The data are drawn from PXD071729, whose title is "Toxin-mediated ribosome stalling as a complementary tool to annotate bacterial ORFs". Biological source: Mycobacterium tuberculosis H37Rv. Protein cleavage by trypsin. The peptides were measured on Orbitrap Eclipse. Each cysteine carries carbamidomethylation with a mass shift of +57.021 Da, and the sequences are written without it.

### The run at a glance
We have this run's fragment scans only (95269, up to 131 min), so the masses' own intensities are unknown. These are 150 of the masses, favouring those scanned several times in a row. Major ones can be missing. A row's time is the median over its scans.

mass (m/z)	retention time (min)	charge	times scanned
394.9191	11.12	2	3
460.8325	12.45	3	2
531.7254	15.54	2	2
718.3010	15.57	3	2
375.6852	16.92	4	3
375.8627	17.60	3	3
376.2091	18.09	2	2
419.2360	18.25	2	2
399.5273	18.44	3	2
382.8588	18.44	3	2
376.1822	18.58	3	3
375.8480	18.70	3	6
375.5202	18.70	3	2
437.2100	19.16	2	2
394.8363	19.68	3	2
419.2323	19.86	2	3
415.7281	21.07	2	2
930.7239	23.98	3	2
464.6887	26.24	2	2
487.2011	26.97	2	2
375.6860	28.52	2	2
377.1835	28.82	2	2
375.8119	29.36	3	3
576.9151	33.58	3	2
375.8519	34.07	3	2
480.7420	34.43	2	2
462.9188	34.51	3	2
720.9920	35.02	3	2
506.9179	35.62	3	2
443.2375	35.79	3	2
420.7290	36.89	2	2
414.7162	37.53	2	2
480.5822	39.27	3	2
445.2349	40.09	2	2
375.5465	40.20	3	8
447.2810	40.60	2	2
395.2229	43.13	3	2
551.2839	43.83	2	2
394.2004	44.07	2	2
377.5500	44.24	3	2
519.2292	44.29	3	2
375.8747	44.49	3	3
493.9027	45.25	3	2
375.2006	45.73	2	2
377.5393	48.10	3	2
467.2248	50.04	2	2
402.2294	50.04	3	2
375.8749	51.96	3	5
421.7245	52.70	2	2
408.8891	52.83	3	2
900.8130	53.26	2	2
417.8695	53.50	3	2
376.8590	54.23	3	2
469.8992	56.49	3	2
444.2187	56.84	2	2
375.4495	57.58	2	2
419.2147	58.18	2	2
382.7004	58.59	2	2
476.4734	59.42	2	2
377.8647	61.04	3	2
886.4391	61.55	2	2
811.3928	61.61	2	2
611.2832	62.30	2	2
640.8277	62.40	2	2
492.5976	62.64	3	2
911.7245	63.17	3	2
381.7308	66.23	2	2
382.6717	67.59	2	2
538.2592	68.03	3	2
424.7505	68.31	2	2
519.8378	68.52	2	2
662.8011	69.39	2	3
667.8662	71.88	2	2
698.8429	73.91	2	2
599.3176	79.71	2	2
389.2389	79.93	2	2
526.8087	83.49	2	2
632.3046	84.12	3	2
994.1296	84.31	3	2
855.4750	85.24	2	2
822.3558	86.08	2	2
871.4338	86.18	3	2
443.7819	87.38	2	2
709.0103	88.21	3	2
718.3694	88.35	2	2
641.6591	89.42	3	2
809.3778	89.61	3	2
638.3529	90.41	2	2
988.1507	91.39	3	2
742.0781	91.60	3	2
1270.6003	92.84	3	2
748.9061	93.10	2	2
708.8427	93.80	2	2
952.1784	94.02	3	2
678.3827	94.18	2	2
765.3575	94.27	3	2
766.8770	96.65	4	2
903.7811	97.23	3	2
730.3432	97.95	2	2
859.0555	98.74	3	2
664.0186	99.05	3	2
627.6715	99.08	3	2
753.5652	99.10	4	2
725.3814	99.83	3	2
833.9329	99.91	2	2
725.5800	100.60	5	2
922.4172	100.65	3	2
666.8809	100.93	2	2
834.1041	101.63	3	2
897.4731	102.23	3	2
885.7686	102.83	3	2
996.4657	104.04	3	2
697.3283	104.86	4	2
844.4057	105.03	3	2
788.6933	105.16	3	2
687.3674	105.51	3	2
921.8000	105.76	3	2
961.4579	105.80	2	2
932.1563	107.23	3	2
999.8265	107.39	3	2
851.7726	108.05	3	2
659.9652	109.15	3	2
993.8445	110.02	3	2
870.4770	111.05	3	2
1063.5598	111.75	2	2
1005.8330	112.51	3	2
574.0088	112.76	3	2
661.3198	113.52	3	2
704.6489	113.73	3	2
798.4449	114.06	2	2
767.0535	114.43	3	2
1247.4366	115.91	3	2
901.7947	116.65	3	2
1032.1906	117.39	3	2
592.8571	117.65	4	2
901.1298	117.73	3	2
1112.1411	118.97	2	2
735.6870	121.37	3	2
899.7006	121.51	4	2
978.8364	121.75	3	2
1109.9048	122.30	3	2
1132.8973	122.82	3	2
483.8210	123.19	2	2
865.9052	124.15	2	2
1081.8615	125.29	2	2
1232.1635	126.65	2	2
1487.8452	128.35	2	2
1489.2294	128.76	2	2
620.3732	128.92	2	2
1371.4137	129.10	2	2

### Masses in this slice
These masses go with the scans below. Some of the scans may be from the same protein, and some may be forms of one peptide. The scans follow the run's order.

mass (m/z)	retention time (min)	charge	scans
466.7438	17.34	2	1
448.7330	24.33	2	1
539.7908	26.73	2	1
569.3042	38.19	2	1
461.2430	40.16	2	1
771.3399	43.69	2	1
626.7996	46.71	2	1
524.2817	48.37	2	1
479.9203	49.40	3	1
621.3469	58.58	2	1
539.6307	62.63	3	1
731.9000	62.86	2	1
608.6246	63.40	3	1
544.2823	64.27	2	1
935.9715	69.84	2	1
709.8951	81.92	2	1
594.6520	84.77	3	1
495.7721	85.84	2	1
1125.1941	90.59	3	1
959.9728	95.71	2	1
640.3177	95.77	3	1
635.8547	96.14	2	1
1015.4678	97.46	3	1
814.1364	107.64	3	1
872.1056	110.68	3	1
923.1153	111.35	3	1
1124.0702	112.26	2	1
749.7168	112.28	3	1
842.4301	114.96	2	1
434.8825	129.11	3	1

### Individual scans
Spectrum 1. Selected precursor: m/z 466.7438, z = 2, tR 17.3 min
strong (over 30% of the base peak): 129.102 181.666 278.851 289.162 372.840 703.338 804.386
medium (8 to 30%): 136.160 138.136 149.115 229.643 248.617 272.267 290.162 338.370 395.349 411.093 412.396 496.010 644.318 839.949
Match: KTGELDNR
Est. probability: 0.90
Source protein: Isocitrate dehydrogenase [NADP] 2 (icd-2, O53611)
Fragment matches: 289.162 y2+ | 644.318 b6+ | 703.338 y6+ | 804.386 y7+

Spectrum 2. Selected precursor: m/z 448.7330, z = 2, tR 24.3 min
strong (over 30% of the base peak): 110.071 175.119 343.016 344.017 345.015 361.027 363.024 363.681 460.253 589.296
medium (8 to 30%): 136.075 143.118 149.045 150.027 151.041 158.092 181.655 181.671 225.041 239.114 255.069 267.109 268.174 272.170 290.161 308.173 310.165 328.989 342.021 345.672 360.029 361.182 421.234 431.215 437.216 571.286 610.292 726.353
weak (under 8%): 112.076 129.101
Match: GLHEVADR
Est. probability: 0.99
Source protein: Possible bifunctional enzyme: 2-hydroxyhepta-2,4-diene-1,7-dioate isomerase (HHDD isomerase) + cyclase/dehydrase (Rv0939, O86346)
Fragment matches: 110.071 H immonium | 143.118 a2+ | 158.092 y1-NH3+ | 175.119 y1+ | 239.114 internal HE-CO | 267.109 internal HE | 290.161 b3-H2O+ | 308.173 b3+ | 361.182 y3+ | 363.681 y6++ | 437.216 b4+ | 460.253 y4+ | 571.286 y5-H2O+ | 589.296 y5+ | 726.353 y6+

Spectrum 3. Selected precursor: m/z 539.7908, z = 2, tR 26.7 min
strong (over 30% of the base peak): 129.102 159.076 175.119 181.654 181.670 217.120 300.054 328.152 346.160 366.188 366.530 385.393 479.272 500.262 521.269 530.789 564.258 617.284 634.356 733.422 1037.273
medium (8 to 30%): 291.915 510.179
Match: no confident match

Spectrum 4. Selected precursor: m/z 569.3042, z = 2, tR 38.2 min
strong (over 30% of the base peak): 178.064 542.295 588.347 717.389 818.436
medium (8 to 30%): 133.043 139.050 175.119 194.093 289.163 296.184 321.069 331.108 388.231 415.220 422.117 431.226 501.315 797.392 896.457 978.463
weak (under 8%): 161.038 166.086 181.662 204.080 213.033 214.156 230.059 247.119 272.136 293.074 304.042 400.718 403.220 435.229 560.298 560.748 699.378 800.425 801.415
Match: QLVEENHLR
Est. probability: 0.90
Source protein: Isocitrate dehydrogenase [NADP] 2 (icd-2, O53611)
Fragment matches: 175.119 y1+ | 214.156 a2+ | 560.298 precursor-H2O++ | 797.392 y6+ | 896.457 y7+
Probably co-isolated: CCTESLVNR, 2+, precursor 569.75. Ions: 289.163 y2+ | 321.069 b2+ | 388.231 y3+ | 422.117 b3+ | 501.315 y4+ | 588.347 y5+ | 717.389 y6+ | 818.436 y7+ | 978.463 y8+

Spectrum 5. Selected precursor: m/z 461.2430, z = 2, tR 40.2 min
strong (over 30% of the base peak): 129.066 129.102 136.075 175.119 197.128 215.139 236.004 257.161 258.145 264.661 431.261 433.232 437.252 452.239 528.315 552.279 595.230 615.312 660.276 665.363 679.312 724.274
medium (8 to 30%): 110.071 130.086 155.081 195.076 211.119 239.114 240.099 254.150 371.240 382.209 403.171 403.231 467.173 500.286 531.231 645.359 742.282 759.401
Match: QQIDYVR
Est. probability: 0.98
Source protein: Uncharacterized protein Rv1501 (Rv1501, P9WI91)
Fragment matches: 136.075 Y immonium | 175.119 y1+ | 239.114 b2-H2O+ | 240.099 b2-NH3+ | 257.161 y2-NH3+ | 437.252 y3+ | 452.239 precursor-H2O++ | 552.279 y4+ | 665.363 y5+

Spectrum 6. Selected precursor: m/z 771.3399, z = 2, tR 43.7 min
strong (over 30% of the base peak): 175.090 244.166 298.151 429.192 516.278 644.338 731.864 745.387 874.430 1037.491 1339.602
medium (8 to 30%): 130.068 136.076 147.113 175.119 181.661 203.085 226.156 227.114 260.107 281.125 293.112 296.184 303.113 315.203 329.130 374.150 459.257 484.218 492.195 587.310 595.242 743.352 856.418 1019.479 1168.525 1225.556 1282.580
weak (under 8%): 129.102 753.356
Match: MAGGGMYETGAGGSAPK
Est. probability: 0.99
Source protein: Isocitrate dehydrogenase [NADP] 2 (icd-2, O53611)
Fragment matches: 129.102 y1-H2O+ | 136.076 Y immonium | 147.113 y1+ | 175.090 a2+ | 203.085 b2+ | 226.156 y2-H2O+ | 244.166 y2+ | 260.107 b3+ | 293.112 internal YE | 303.113 internal GGGM | 315.203 y3+ | 374.150 b5+ | 459.257 y5+ | 516.278 y6+ | 587.310 y7+ | 644.338 y8+ | 745.387 y9+ | 856.418 y10-H2O+ | 874.430 y10+ | 1019.479 y11-H2O+ | 1037.491 y11+ | 1168.525 y12+ | 1225.556 y13+ | 1282.580 y14+ | 1339.602 y15+

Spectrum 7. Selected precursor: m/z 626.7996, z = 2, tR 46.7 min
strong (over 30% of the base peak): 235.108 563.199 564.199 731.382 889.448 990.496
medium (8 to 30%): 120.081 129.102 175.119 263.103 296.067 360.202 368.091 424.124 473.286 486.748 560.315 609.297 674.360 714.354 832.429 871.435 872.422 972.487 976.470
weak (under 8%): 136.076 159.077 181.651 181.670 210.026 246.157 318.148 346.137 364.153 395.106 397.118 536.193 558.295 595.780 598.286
Match: DFTGTGNSLNAR
Est. probability: 0.99
Source protein: Glycogen operon protein GlgX homolog (glgX, P9WQ25)
Fragment matches: 120.081 F immonium | 159.077 internal TG | 175.119 y1+ | 235.108 a2+ | 246.157 y2+ | 263.103 b2+ | 346.137 b3-H2O+ | 360.202 y3+ | 364.153 b3+ | 473.286 y4+ | 486.748 y10-H2O++ | 560.315 y5+ | 674.360 y6+ | 714.354 y7-NH3+ | 731.382 y7+ | 832.429 y8+ | 871.435 y9-H2O+ | 872.422 y9-NH3+ | 889.448 y9+ | 972.487 y10-H2O+ | 990.496 y10+

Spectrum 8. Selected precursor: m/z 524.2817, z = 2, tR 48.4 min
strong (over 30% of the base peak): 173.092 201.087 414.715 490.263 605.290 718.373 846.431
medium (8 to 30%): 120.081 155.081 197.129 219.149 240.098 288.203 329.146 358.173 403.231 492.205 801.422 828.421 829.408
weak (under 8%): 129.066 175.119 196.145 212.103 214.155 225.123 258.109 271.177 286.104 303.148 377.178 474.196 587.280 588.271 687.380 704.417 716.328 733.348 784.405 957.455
Match: FVNGTSGPLR
Est. probability: 0.90
Source protein: Conserved hypothetical Mce associated alanine and valine rich protein (Rv3493c, I6X7G4)
Fragment matches: 120.081 F immonium | 175.119 y1+ | 219.149 a2+ | 271.177 y2-NH3+ | 288.203 y2+ | 588.271 b6-H2O+ | 687.380 y7+ | 784.405 y8-NH3+ | 801.422 y8+

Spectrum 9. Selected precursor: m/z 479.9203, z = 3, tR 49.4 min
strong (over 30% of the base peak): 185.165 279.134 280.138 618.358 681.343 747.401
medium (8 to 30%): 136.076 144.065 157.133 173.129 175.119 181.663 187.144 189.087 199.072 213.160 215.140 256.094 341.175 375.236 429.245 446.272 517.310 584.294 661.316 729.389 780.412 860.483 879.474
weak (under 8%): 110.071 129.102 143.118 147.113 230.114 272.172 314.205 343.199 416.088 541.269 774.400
Match: DTGATLVVPGSHQR
Est. probability: 0.90
Source protein: Uncharacterized protein Rv1501 (Rv1501, P9WI91)
Fragment matches: 110.071 H immonium | 175.119 y1+ | 189.087 a2+ | 199.072 b2-H2O+ | 230.114 internal TGA | 256.094 b3-H2O+ | 314.205 internal TLV | 341.175 y6++ | 343.199 internal GATL | 584.294 y5+ | 681.343 y6+ | 780.412 y7+ | 879.474 y8+
Probably co-isolated: VLETAASLR, 2+, precursor 480.28. Ions: 213.160 b2+ | 375.236 y3+ | 446.272 y4+ | 517.310 y5+ | 618.358 y6+ | 747.401 y7+ | 860.483 y8+

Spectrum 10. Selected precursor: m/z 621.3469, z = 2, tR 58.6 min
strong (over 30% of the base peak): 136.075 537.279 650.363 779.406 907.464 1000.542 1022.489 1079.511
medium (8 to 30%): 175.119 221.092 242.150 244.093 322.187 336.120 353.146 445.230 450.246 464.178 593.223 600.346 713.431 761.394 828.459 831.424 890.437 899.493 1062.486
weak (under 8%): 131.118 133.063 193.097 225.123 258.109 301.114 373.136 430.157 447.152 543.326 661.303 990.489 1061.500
Match: IQTADLGPVATR
Est. probability: 0.99
Source protein: Possible bifunctional enzyme: 2-hydroxyhepta-2,4-diene-1,7-dioate isomerase (HHDD isomerase) + cyclase/dehydrase (Rv0939, O86346)
Fragment matches: 175.119 y1+ | 225.123 b2-NH3+ | 242.150 b2+ | 450.246 y9++ | 543.326 y5+ | 600.346 y6+ | 713.431 y7+ | 828.459 y8+ | 899.493 y9+ | 1000.542 y10+
Probably co-isolated: YGDQEISQFR, 2+, precursor 621.79. Ions: 221.092 b2+ | 322.187 y2+ | 336.120 b3+ | 464.178 b4+ | 537.279 y4+ | 593.223 b5+ | 650.363 y5+ | 779.406 y6+ | 907.464 y7+ | 1022.489 y8+ | 1079.511 y9+

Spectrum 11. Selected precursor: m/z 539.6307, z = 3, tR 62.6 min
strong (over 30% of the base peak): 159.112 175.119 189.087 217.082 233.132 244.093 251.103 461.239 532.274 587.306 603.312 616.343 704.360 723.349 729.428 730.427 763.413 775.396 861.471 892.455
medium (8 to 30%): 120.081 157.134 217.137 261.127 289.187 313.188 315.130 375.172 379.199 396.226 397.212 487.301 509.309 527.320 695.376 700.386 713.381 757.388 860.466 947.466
Match: not identified

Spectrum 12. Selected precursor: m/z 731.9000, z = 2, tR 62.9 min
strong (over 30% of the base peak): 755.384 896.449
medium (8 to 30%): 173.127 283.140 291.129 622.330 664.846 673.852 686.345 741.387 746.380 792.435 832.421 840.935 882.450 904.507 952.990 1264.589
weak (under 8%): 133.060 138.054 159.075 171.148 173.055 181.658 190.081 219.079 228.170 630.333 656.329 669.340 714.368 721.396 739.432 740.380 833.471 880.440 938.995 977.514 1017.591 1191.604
Match: AM(ox)VQLATAASGTVVK
Est. probability: 0.90
Source protein: Putative HTH-type transcriptional regulator Rv1287 (Rv1287, P9WME3)
Fragment matches: 219.079 b2+ | 228.170 y2-H2O+ | 833.471 y9+ | 904.507 y10+ | 1017.591 y11+

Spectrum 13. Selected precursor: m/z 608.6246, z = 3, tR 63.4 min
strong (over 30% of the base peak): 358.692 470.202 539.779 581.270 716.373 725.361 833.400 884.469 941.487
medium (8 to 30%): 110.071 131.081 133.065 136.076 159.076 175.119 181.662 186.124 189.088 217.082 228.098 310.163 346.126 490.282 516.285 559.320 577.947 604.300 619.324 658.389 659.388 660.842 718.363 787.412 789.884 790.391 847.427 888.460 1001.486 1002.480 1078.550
Match: GTSEEIEHGPAPEMLAR
Est. probability: 0.99
Source protein: Possible bifunctional enzyme: 2-hydroxyhepta-2,4-diene-1,7-dioate isomerase (HHDD isomerase) + cyclase/dehydrase (Rv0939, O86346)
Fragment matches: 110.071 H immonium | 131.081 a2+ | 159.076 b2+ | 175.119 y1+ | 189.088 internal TS | 217.082 internal SE | 228.098 b3-H2O+ | 310.163 y5++ | 346.126 internal SEE | 358.692 y6++ | 490.282 y4+ | 539.779 y10++ | 604.300 y11++ | 619.324 y5+ | 660.842 y12++ | 716.373 y6+ | 725.361 y13++ | 787.412 y7+ | 789.884 y14++ | 790.391 y14++ iso1 | 833.400 y15++ | 884.469 y8+ | 941.487 y9+ | 1078.550 y10+

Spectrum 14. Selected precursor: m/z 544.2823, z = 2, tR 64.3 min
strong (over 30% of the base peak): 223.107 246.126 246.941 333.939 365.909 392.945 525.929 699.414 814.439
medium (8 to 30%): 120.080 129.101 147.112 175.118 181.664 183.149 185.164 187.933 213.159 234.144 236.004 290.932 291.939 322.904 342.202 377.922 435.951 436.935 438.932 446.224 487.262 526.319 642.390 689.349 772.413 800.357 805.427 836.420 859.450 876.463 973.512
Match: CIDGPLASVR
Est. probability: 0.90
Source protein: Putative HTH-type transcriptional regulator Rv1287 (Rv1287, P9WME3)
Fragment matches: 175.118 y1+ | 246.126 a2+ | 642.390 y6+ | 699.414 y7+ | 814.439 y8+

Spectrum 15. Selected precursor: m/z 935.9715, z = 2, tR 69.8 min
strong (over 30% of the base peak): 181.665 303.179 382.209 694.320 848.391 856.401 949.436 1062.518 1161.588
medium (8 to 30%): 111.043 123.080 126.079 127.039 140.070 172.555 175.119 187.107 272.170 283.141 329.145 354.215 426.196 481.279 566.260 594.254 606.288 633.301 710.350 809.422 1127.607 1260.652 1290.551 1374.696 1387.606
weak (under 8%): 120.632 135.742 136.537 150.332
Match: DVNPANVVLTSQSAGDQR
Est. probability: 0.99
Source protein: Serine/threonine-protein kinase PknI (pknI, P9WI69)
Fragment matches: 175.119 y1+ | 187.107 a2+ | 283.141 internal NPA | 303.179 y2+ | 329.145 b3+ | 382.209 internal VNPA | 426.196 b4+ | 481.279 internal PANVV | 594.254 b6-NH3+ | 633.301 y6+ | 710.350 b7+ | 809.422 b8+ | 848.391 y8+ | 949.436 y9+ | 1062.518 y10+ | 1161.588 y11+ | 1260.652 y12+ | 1374.696 y13+

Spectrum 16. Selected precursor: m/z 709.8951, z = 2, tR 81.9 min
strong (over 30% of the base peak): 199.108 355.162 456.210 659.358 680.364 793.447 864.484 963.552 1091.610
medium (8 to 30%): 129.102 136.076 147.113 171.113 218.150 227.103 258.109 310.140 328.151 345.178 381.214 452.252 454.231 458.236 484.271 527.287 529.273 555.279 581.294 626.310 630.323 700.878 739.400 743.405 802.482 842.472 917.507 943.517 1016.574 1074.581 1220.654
Match: LSTTVDAALLTSAR
Est. probability: 0.60
Source protein: Antitoxin MazE5 (mazE5, P9WJ89), if the peptide is right
Fragment matches: 484.271 b5-H2O+ | 700.878 precursor-H2O++ | 802.482 y8+ | 917.507 y9+ | 1016.574 y10+
Probably co-isolated: TPEQVALVEAYAK, 2+, precursor 709.88. Ions: 147.113 y1+ | 199.108 b2+ | 218.150 y2+ | 328.151 b3+ | 381.214 y3+ | 452.252 y4+ | 456.210 b4+ | 555.279 b5+ | 581.294 y5+ | 626.310 b6+ | 680.364 y6+ | 739.400 b7+ | 793.447 y7+ | 864.484 y8+ | 963.552 y9+ | 1091.610 y10+ | 1220.654 y11+

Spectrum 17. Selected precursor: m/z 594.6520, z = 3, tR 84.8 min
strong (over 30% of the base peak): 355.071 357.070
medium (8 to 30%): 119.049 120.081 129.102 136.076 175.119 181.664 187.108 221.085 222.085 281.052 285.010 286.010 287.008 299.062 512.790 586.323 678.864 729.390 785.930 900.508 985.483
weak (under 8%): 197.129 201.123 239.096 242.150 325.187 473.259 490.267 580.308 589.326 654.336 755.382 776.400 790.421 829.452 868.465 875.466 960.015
Match: NPLTGQFPAAYPRPPR
Est. probability: 0.90
Source protein: Conserved protein (Rv1215c, O05316)
Fragment matches: 120.081 F immonium | 136.076 Y immonium | 175.119 y1+ | 325.187 b3+ | 512.790 y9++ | 586.323 y10++ | 678.864 y12++ | 729.390 y13++ | 785.930 y14++

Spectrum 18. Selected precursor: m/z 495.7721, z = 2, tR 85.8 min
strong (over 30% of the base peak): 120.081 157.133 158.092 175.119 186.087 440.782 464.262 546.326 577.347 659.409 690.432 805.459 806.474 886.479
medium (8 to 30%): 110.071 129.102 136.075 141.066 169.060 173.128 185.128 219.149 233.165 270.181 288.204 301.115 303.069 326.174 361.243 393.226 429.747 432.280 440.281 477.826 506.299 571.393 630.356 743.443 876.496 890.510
Match: NADLLAFAR
Est. probability: 0.99
Source protein: Glycogen operon protein GlgX homolog (glgX, P9WQ25)
Fragment matches: 120.081 F immonium | 158.092 a2+ | 169.060 b2-NH3+ | 175.119 y1+ | 186.087 b2+ | 301.115 b3+ | 393.226 y3+ | 429.747 y8-H2O++ | 464.262 y4+ | 577.347 y5+ | 690.432 y6+ | 805.459 y7+ | 876.496 y8+
Probably co-isolated: ALFINATLK, 2+, precursor 495.80. Ions: 185.128 b2+ | 361.243 y3+ | 432.280 y4+ | 546.326 y5+ | 659.409 y6+ | 806.474 y7+

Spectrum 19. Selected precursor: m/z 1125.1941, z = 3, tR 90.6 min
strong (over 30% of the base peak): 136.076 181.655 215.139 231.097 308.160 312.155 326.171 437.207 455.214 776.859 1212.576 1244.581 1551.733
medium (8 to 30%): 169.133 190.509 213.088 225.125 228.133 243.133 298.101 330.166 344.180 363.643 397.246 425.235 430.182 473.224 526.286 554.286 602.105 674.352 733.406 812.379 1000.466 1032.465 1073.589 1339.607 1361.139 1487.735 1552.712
Match: ELTEVQGEPVDIGGYYAPDSDMTTAVM(ox)RPSK via the M+1 peak
Est. probability: 0.55
Runners-up: ELTEVQGEPVDIGGYYAPDSDM(ox)TTAVMRPSK via the M+1 peak, 0.05
These differ only in where the modification sits.
Source protein: Isocitrate dehydrogenase [NADP] 2 (icd-2, O53611), if the peptide is right
Fragment matches, taking the likeliest candidate: 136.076 Y immonium | 215.139 a2+ | 225.125 b2-H2O+ | 228.133 internal IGG | 243.133 b2+ | 312.155 internal PVD | 326.171 b3-H2O+ | 330.166 internal TEV | 344.180 b3+ | 455.214 b4-H2O+ | 473.224 b4+ | 554.286 b5-H2O+ | 733.406 y6+ | 1551.733 y14+

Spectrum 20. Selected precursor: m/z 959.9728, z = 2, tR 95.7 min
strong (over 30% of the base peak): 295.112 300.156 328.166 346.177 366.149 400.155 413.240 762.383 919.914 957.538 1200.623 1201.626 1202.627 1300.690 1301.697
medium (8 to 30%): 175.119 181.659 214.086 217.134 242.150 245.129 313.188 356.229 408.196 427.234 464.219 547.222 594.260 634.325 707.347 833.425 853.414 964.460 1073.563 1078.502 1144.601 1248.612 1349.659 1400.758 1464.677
Match: AGLAAADTGLNMAGAAVDMAK
Est. probability: 0.99
Source protein: Uncharacterized protein (Rv0756c, P71813)
Fragment matches: 242.150 b3+ | 313.188 b4+ | 464.219 y4+ | 634.325 y6+ | 762.383 y8+ | 833.425 y9+ | 964.460 y10+ | 1078.502 y11+ | 1248.612 y13+ | 1349.659 y14+ | 1464.677 y15+

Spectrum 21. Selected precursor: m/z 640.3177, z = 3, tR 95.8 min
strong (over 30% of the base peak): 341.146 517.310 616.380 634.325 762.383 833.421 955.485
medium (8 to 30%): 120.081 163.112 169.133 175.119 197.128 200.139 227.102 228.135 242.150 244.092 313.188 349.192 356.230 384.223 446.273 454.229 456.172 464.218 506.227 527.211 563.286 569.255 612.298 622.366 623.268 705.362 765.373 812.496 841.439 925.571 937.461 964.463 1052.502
The same neutral mass as scan 20, in a different charge state and at about the same time. The peaks in common include scan 20's b3+, b4+, y4+, y6+, y8+, y9+ and y10+.
Match: AGLAAADTGLNMAGAAVDMAK
Est. probability: 0.99
Source protein: Uncharacterized protein (Rv0756c, P71813)
Fragment matches: 200.139 y2-H2O+ | 228.135 internal LN | 242.150 b3+ | 313.188 b4+ | 349.192 y3+ | 356.230 a5+ | 384.223 b5+ | 464.218 y4+ | 563.286 y5+ | 634.325 y6+ | 705.362 y7+ | 762.383 y8+ | 833.421 y9+ | 841.439 b10+ | 955.485 b11+ | 964.463 y10+

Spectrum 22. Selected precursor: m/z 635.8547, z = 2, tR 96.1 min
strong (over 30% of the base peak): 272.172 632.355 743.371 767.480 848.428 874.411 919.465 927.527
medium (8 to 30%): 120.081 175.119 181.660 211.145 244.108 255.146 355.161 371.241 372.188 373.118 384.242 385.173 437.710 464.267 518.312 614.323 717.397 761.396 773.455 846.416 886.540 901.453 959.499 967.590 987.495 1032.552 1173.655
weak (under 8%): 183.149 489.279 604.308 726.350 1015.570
Match: PGTEISIADVLR
Est. probability: 0.90
Runners-up: WGVPLIDGGTVR via the M+1 peak, 0.05
The fragments do not clearly separate these candidates.
Source protein: Putative HTH-type transcriptional regulator Rv1287 (Rv1287, P9WME3)
Fragment matches, taking the likeliest candidate: 175.119 y1+ | 385.173 b4+ | 773.455 y7+ | 886.540 y8+ | 1173.655 y11+

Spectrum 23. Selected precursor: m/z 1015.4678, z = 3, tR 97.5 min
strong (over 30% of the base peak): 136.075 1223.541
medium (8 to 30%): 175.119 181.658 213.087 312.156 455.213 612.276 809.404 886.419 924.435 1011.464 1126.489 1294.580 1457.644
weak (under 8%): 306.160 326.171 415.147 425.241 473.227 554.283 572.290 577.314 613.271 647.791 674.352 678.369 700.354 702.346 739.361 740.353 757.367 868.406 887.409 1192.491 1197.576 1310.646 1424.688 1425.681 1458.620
Match: ELTEVQGEPVDIGGYYAPDSDMTTAVMR
Est. probability: 0.99
Source protein: Isocitrate dehydrogenase [NADP] 2 (icd-2, O53611)
Fragment matches: 136.075 Y immonium | 175.119 y1+ | 213.087 internal PD | 306.160 y2+ | 312.156 internal PVD | 326.171 b3-H2O+ | 415.147 internal PDSD | 425.241 internal PVDI | 455.213 b4-H2O+ | 473.227 b4+ | 554.283 b5-H2O+ | 572.290 b5+ | 577.314 y5+ | 612.276 y11++ | 647.791 y12++ | 678.369 y6+ | 700.354 b6+ | 739.361 b7-H2O+ | 740.353 b7-NH3+ | 757.367 b7+ | 809.404 y7+ | 868.406 b8-H2O+ | 886.419 b8+ | 924.435 y8+ | 1011.464 y9+ | 1126.489 y10+ | 1197.576 b11+ | 1223.541 y11+ | 1294.580 y12+ | 1310.646 b12+ | 1424.688 b14+ | 1425.681 b14+ iso1 | 1457.644 y13+

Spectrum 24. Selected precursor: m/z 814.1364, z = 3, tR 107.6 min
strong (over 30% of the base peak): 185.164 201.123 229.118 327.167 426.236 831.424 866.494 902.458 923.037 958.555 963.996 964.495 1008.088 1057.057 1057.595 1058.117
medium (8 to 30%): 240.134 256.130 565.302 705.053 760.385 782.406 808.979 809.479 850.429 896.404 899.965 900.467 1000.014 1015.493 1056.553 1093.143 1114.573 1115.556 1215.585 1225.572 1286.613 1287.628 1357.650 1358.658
Match: SPAAVVALDEVTLAAPIPRPPSIR
Est. probability: 0.90
Source protein: Possible bifunctional enzyme: 2-hydroxyhepta-2,4-diene-1,7-dioate isomerase (HHDD isomerase) + cyclase/dehydrase (Rv0939, O86346)
Fragment matches: 240.134 internal PAA | 256.130 b3+ | 327.167 b4+ | 426.236 b5+ | 808.979 y15++ | 809.479 y15++ iso1 | 866.494 y16++ | 923.037 y17++ | 958.555 y18++ | 1008.088 y19++ | 1093.143 y21++

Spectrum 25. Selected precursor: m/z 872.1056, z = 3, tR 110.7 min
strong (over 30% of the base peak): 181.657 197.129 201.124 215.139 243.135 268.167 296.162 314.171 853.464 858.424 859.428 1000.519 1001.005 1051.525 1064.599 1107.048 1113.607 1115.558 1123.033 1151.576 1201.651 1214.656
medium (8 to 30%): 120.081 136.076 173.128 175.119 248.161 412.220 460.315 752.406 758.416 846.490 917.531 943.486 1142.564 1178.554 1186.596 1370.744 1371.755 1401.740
Match: ELAAQTDDQQLAEHFASLADVLTK
Est. probability: 0.99
Source protein: Isocitrate dehydrogenase [NADP] 2 (icd-2, O53611)
Fragment matches: 120.081 F immonium | 173.128 internal SL-CO | 201.124 internal SL | 215.139 a2+ | 243.135 b2+ | 248.161 y2+ | 296.162 b3-H2O+ | 314.171 b3+ | 460.315 y4+ | 846.490 y8+ | 917.531 y9+ | 943.486 y17++ | 1001.005 y18++ | 1051.525 y19++ | 1064.599 y10+ | 1107.048 y20-NH3++ | 1115.558 y20++ | 1142.564 y21-NH3++ | 1186.596 y22++ | 1201.651 y11+ | 1401.740 y13+

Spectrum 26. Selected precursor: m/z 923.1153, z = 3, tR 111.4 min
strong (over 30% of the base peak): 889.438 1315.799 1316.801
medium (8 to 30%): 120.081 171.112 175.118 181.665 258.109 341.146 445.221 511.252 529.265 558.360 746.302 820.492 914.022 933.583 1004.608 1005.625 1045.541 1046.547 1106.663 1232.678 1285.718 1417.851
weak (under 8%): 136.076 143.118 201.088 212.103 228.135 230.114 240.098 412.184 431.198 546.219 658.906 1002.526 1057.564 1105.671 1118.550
Match: unknown

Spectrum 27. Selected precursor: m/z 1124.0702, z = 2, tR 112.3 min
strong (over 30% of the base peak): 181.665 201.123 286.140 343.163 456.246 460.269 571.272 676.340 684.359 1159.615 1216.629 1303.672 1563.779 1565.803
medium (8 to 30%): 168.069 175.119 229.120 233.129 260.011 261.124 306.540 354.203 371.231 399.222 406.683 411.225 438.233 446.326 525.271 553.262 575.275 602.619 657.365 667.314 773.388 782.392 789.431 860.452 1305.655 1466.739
Match: DIGLGDLPYSGPTTALTDVWR
Est. probability: 0.99
Source protein: Putative HTH-type transcriptional regulator Rv1287 (Rv1287, P9WME3)
Fragment matches: 175.119 y1+ | 201.123 a2+ | 229.120 b2+ | 233.129 internal PY-CO | 261.124 internal PY | 286.140 b3+ | 343.163 internal GLGD | 371.231 a4+ | 399.222 b4+ | 438.233 b5-H2O+ | 456.246 b5+ | 460.269 y3+ | 553.262 b6-H2O+ | 571.272 b6+ | 676.340 y5+ | 684.359 b7+ | 773.388 y14-H2O++ | 782.392 y14++ | 789.431 y6+ | 860.452 y7+ | 1159.615 y10+ | 1216.629 y11+ | 1303.672 y12+ | 1466.739 y13+ | 1563.779 y14+

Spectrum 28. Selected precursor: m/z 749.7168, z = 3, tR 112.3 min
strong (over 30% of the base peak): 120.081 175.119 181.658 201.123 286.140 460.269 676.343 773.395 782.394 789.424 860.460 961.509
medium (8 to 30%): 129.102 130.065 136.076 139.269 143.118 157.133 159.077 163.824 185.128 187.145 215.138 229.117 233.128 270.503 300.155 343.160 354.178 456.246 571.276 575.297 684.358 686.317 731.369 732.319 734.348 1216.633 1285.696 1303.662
The same neutral mass as scan 27, at another charge and at about the same time. Recurring here: that scan's y1+, y3+, y5+, y6+, y7+, y11+, y12+ and y14++.
Match: DIGLGDLPYSGPTTALTDVWR
Est. probability: 0.99
Source protein: Putative HTH-type transcriptional regulator Rv1287 (Rv1287, P9WME3)
Fragment matches: 136.076 Y immonium | 157.133 internal AL-CO | 175.119 y1+ | 185.128 internal AL | 187.145 internal LT-CO | 201.123 a2+ | 215.138 internal LT | 229.117 b2+ | 286.140 b3+ | 300.155 internal PTT | 343.160 internal GLGD | 456.246 b5+ | 460.269 y3+ | 571.276 b6+ | 575.297 y4+ | 676.343 y5+ | 684.358 b7+ | 773.395 y14-H2O++ | 782.394 y14++ | 789.424 y6+ | 860.460 y7+ | 961.509 y8+ | 1216.633 y11+ | 1303.662 y12+

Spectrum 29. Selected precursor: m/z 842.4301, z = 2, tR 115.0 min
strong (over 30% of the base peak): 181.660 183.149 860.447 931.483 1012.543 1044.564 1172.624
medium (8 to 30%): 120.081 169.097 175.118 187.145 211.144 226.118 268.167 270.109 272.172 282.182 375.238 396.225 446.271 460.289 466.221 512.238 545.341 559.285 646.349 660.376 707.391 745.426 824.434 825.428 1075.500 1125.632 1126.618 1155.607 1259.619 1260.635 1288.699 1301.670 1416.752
Match: DGPLEQLADVADTLAR
Est. probability: 0.99
Source protein: Uncharacterized protein (Rv0756c, P71813)
Fragment matches: 175.118 y1+ | 268.167 internal GPL | 270.109 b3+ | 460.289 y4+ | 512.238 b5+ | 646.349 y6+ | 745.426 y7+ | 860.447 y8+ | 931.483 y9+ | 1044.564 y10+ | 1155.607 y11-NH3+ | 1172.624 y11+ | 1301.670 y12+

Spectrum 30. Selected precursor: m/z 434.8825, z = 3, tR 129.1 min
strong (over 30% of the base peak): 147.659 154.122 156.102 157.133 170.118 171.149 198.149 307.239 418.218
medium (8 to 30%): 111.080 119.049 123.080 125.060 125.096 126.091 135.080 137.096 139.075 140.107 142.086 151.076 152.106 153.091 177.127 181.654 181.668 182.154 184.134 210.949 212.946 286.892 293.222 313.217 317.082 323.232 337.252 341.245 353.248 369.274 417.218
Match: unidentified

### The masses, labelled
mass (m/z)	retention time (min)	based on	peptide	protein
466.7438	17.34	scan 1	KTGELDNR	icd-2
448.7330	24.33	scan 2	GLHEVADR	Possible bifunctional enzyme: 2-hydroxyhepta-2,4-diene-1,7-dioate isomerase (HHDD isomerase) + cyclase/dehydrase (O86346)
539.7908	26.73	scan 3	unlabelled	-
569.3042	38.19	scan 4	QLVEENHLR	icd-2
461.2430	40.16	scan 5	QQIDYVR	Rv1501
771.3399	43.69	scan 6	MAGGGMYETGAGGSAPK	icd-2
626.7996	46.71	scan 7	DFTGTGNSLNAR	glgX
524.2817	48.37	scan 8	FVNGTSGPLR	Conserved hypothetical Mce associated alanine and valine rich protein (I6X7G4)
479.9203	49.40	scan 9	DTGATLVVPGSHQR	Rv1501
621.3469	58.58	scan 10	IQTADLGPVATR	Possible bifunctional enzyme: 2-hydroxyhepta-2,4-diene-1,7-dioate isomerase (HHDD isomerase) + cyclase/dehydrase (O86346)
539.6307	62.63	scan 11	unlabelled	-
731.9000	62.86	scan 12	AM(ox)VQLATAASGTVVK	Rv1287
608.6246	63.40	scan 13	GTSEEIEHGPAPEMLAR	Possible bifunctional enzyme: 2-hydroxyhepta-2,4-diene-1,7-dioate isomerase (HHDD isomerase) + cyclase/dehydrase (O86346)
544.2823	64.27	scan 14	CIDGPLASVR	Rv1287
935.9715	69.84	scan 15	DVNPANVVLTSQSAGDQR	pknI
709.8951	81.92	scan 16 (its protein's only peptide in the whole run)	LSTTVDAALLTSAR (uncertain)	mazE5, if the peptide is right (rests on one peptide)
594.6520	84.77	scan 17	NPLTGQFPAAYPRPPR	Conserved protein (O05316)
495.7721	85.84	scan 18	NADLLAFAR	glgX
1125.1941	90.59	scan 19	ELTEVQGEPVDIGGYYAPDSDMTTAVM(ox)RPSK via the M+1 peak (uncertain)	icd-2, if the peptide is right
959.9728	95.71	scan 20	AGLAAADTGLNMAGAAVDMAK	Uncharacterized protein (P71813)
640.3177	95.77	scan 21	AGLAAADTGLNMAGAAVDMAK	Uncharacterized protein (P71813)
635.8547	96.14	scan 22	PGTEISIADVLR	Rv1287
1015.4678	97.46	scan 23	ELTEVQGEPVDIGGYYAPDSDMTTAVMR	icd-2
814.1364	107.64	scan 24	SPAAVVALDEVTLAAPIPRPPSIR	Possible bifunctional enzyme: 2-hydroxyhepta-2,4-diene-1,7-dioate isomerase (HHDD isomerase) + cyclase/dehydrase (O86346)
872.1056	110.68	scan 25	ELAAQTDDQQLAEHFASLADVLTK	icd-2
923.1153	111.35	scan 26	unlabelled	-
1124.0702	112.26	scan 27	DIGLGDLPYSGPTTALTDVWR	Rv1287
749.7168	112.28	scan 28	DIGLGDLPYSGPTTALTDVWR	Rv1287
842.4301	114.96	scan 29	DGPLEQLADVADTLAR	Uncharacterized protein (P71813)
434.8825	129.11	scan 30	unlabelled	-

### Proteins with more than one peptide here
- Scans 1, 4, 6, 23 and 25: 5 peptides of Isocitrate dehydrogenase [NADP] 2 (icd-2, O53611). These scans cover residues 575-591, 595-603, 653-660, 673-696 and 704-731 of its 745 residues. Scan 19 may belong here too.
- Scans 2, 10, 13 and 24: 4 peptides of Possible bifunctional enzyme: 2-hydroxyhepta-2,4-diene-1,7-dioate isomerase (HHDD isomerase) + cyclase/dehydrase (Rv0939, O86346). These scans cover residues 52-75, 335-342 and 425-453 of its 644 residues.
- Scans 5 and 9: 2 peptides of Uncharacterized protein Rv1501 (Rv1501, P9WI91). These scans cover residues 152-165 and 222-228 of its 273 residues.
- Scans 7 and 18: 2 peptides of Glycogen operon protein GlgX homolog (glgX, P9WQ25). These scans cover residues 324-335 and 573-581 of its 721 residues.
- Scans 12, 14, 22, 27 and 28: 4 peptides of Putative HTH-type transcriptional regulator Rv1287 (Rv1287, P9WME3). These scans cover residues 13-27 and 70-112 of its 161 residues.
- Scans 20, 21 and 29: 2 peptides of Uncharacterized protein (Rv0756c, P71813). These scans cover residues 17-37 and 165-180 of its 241 residues.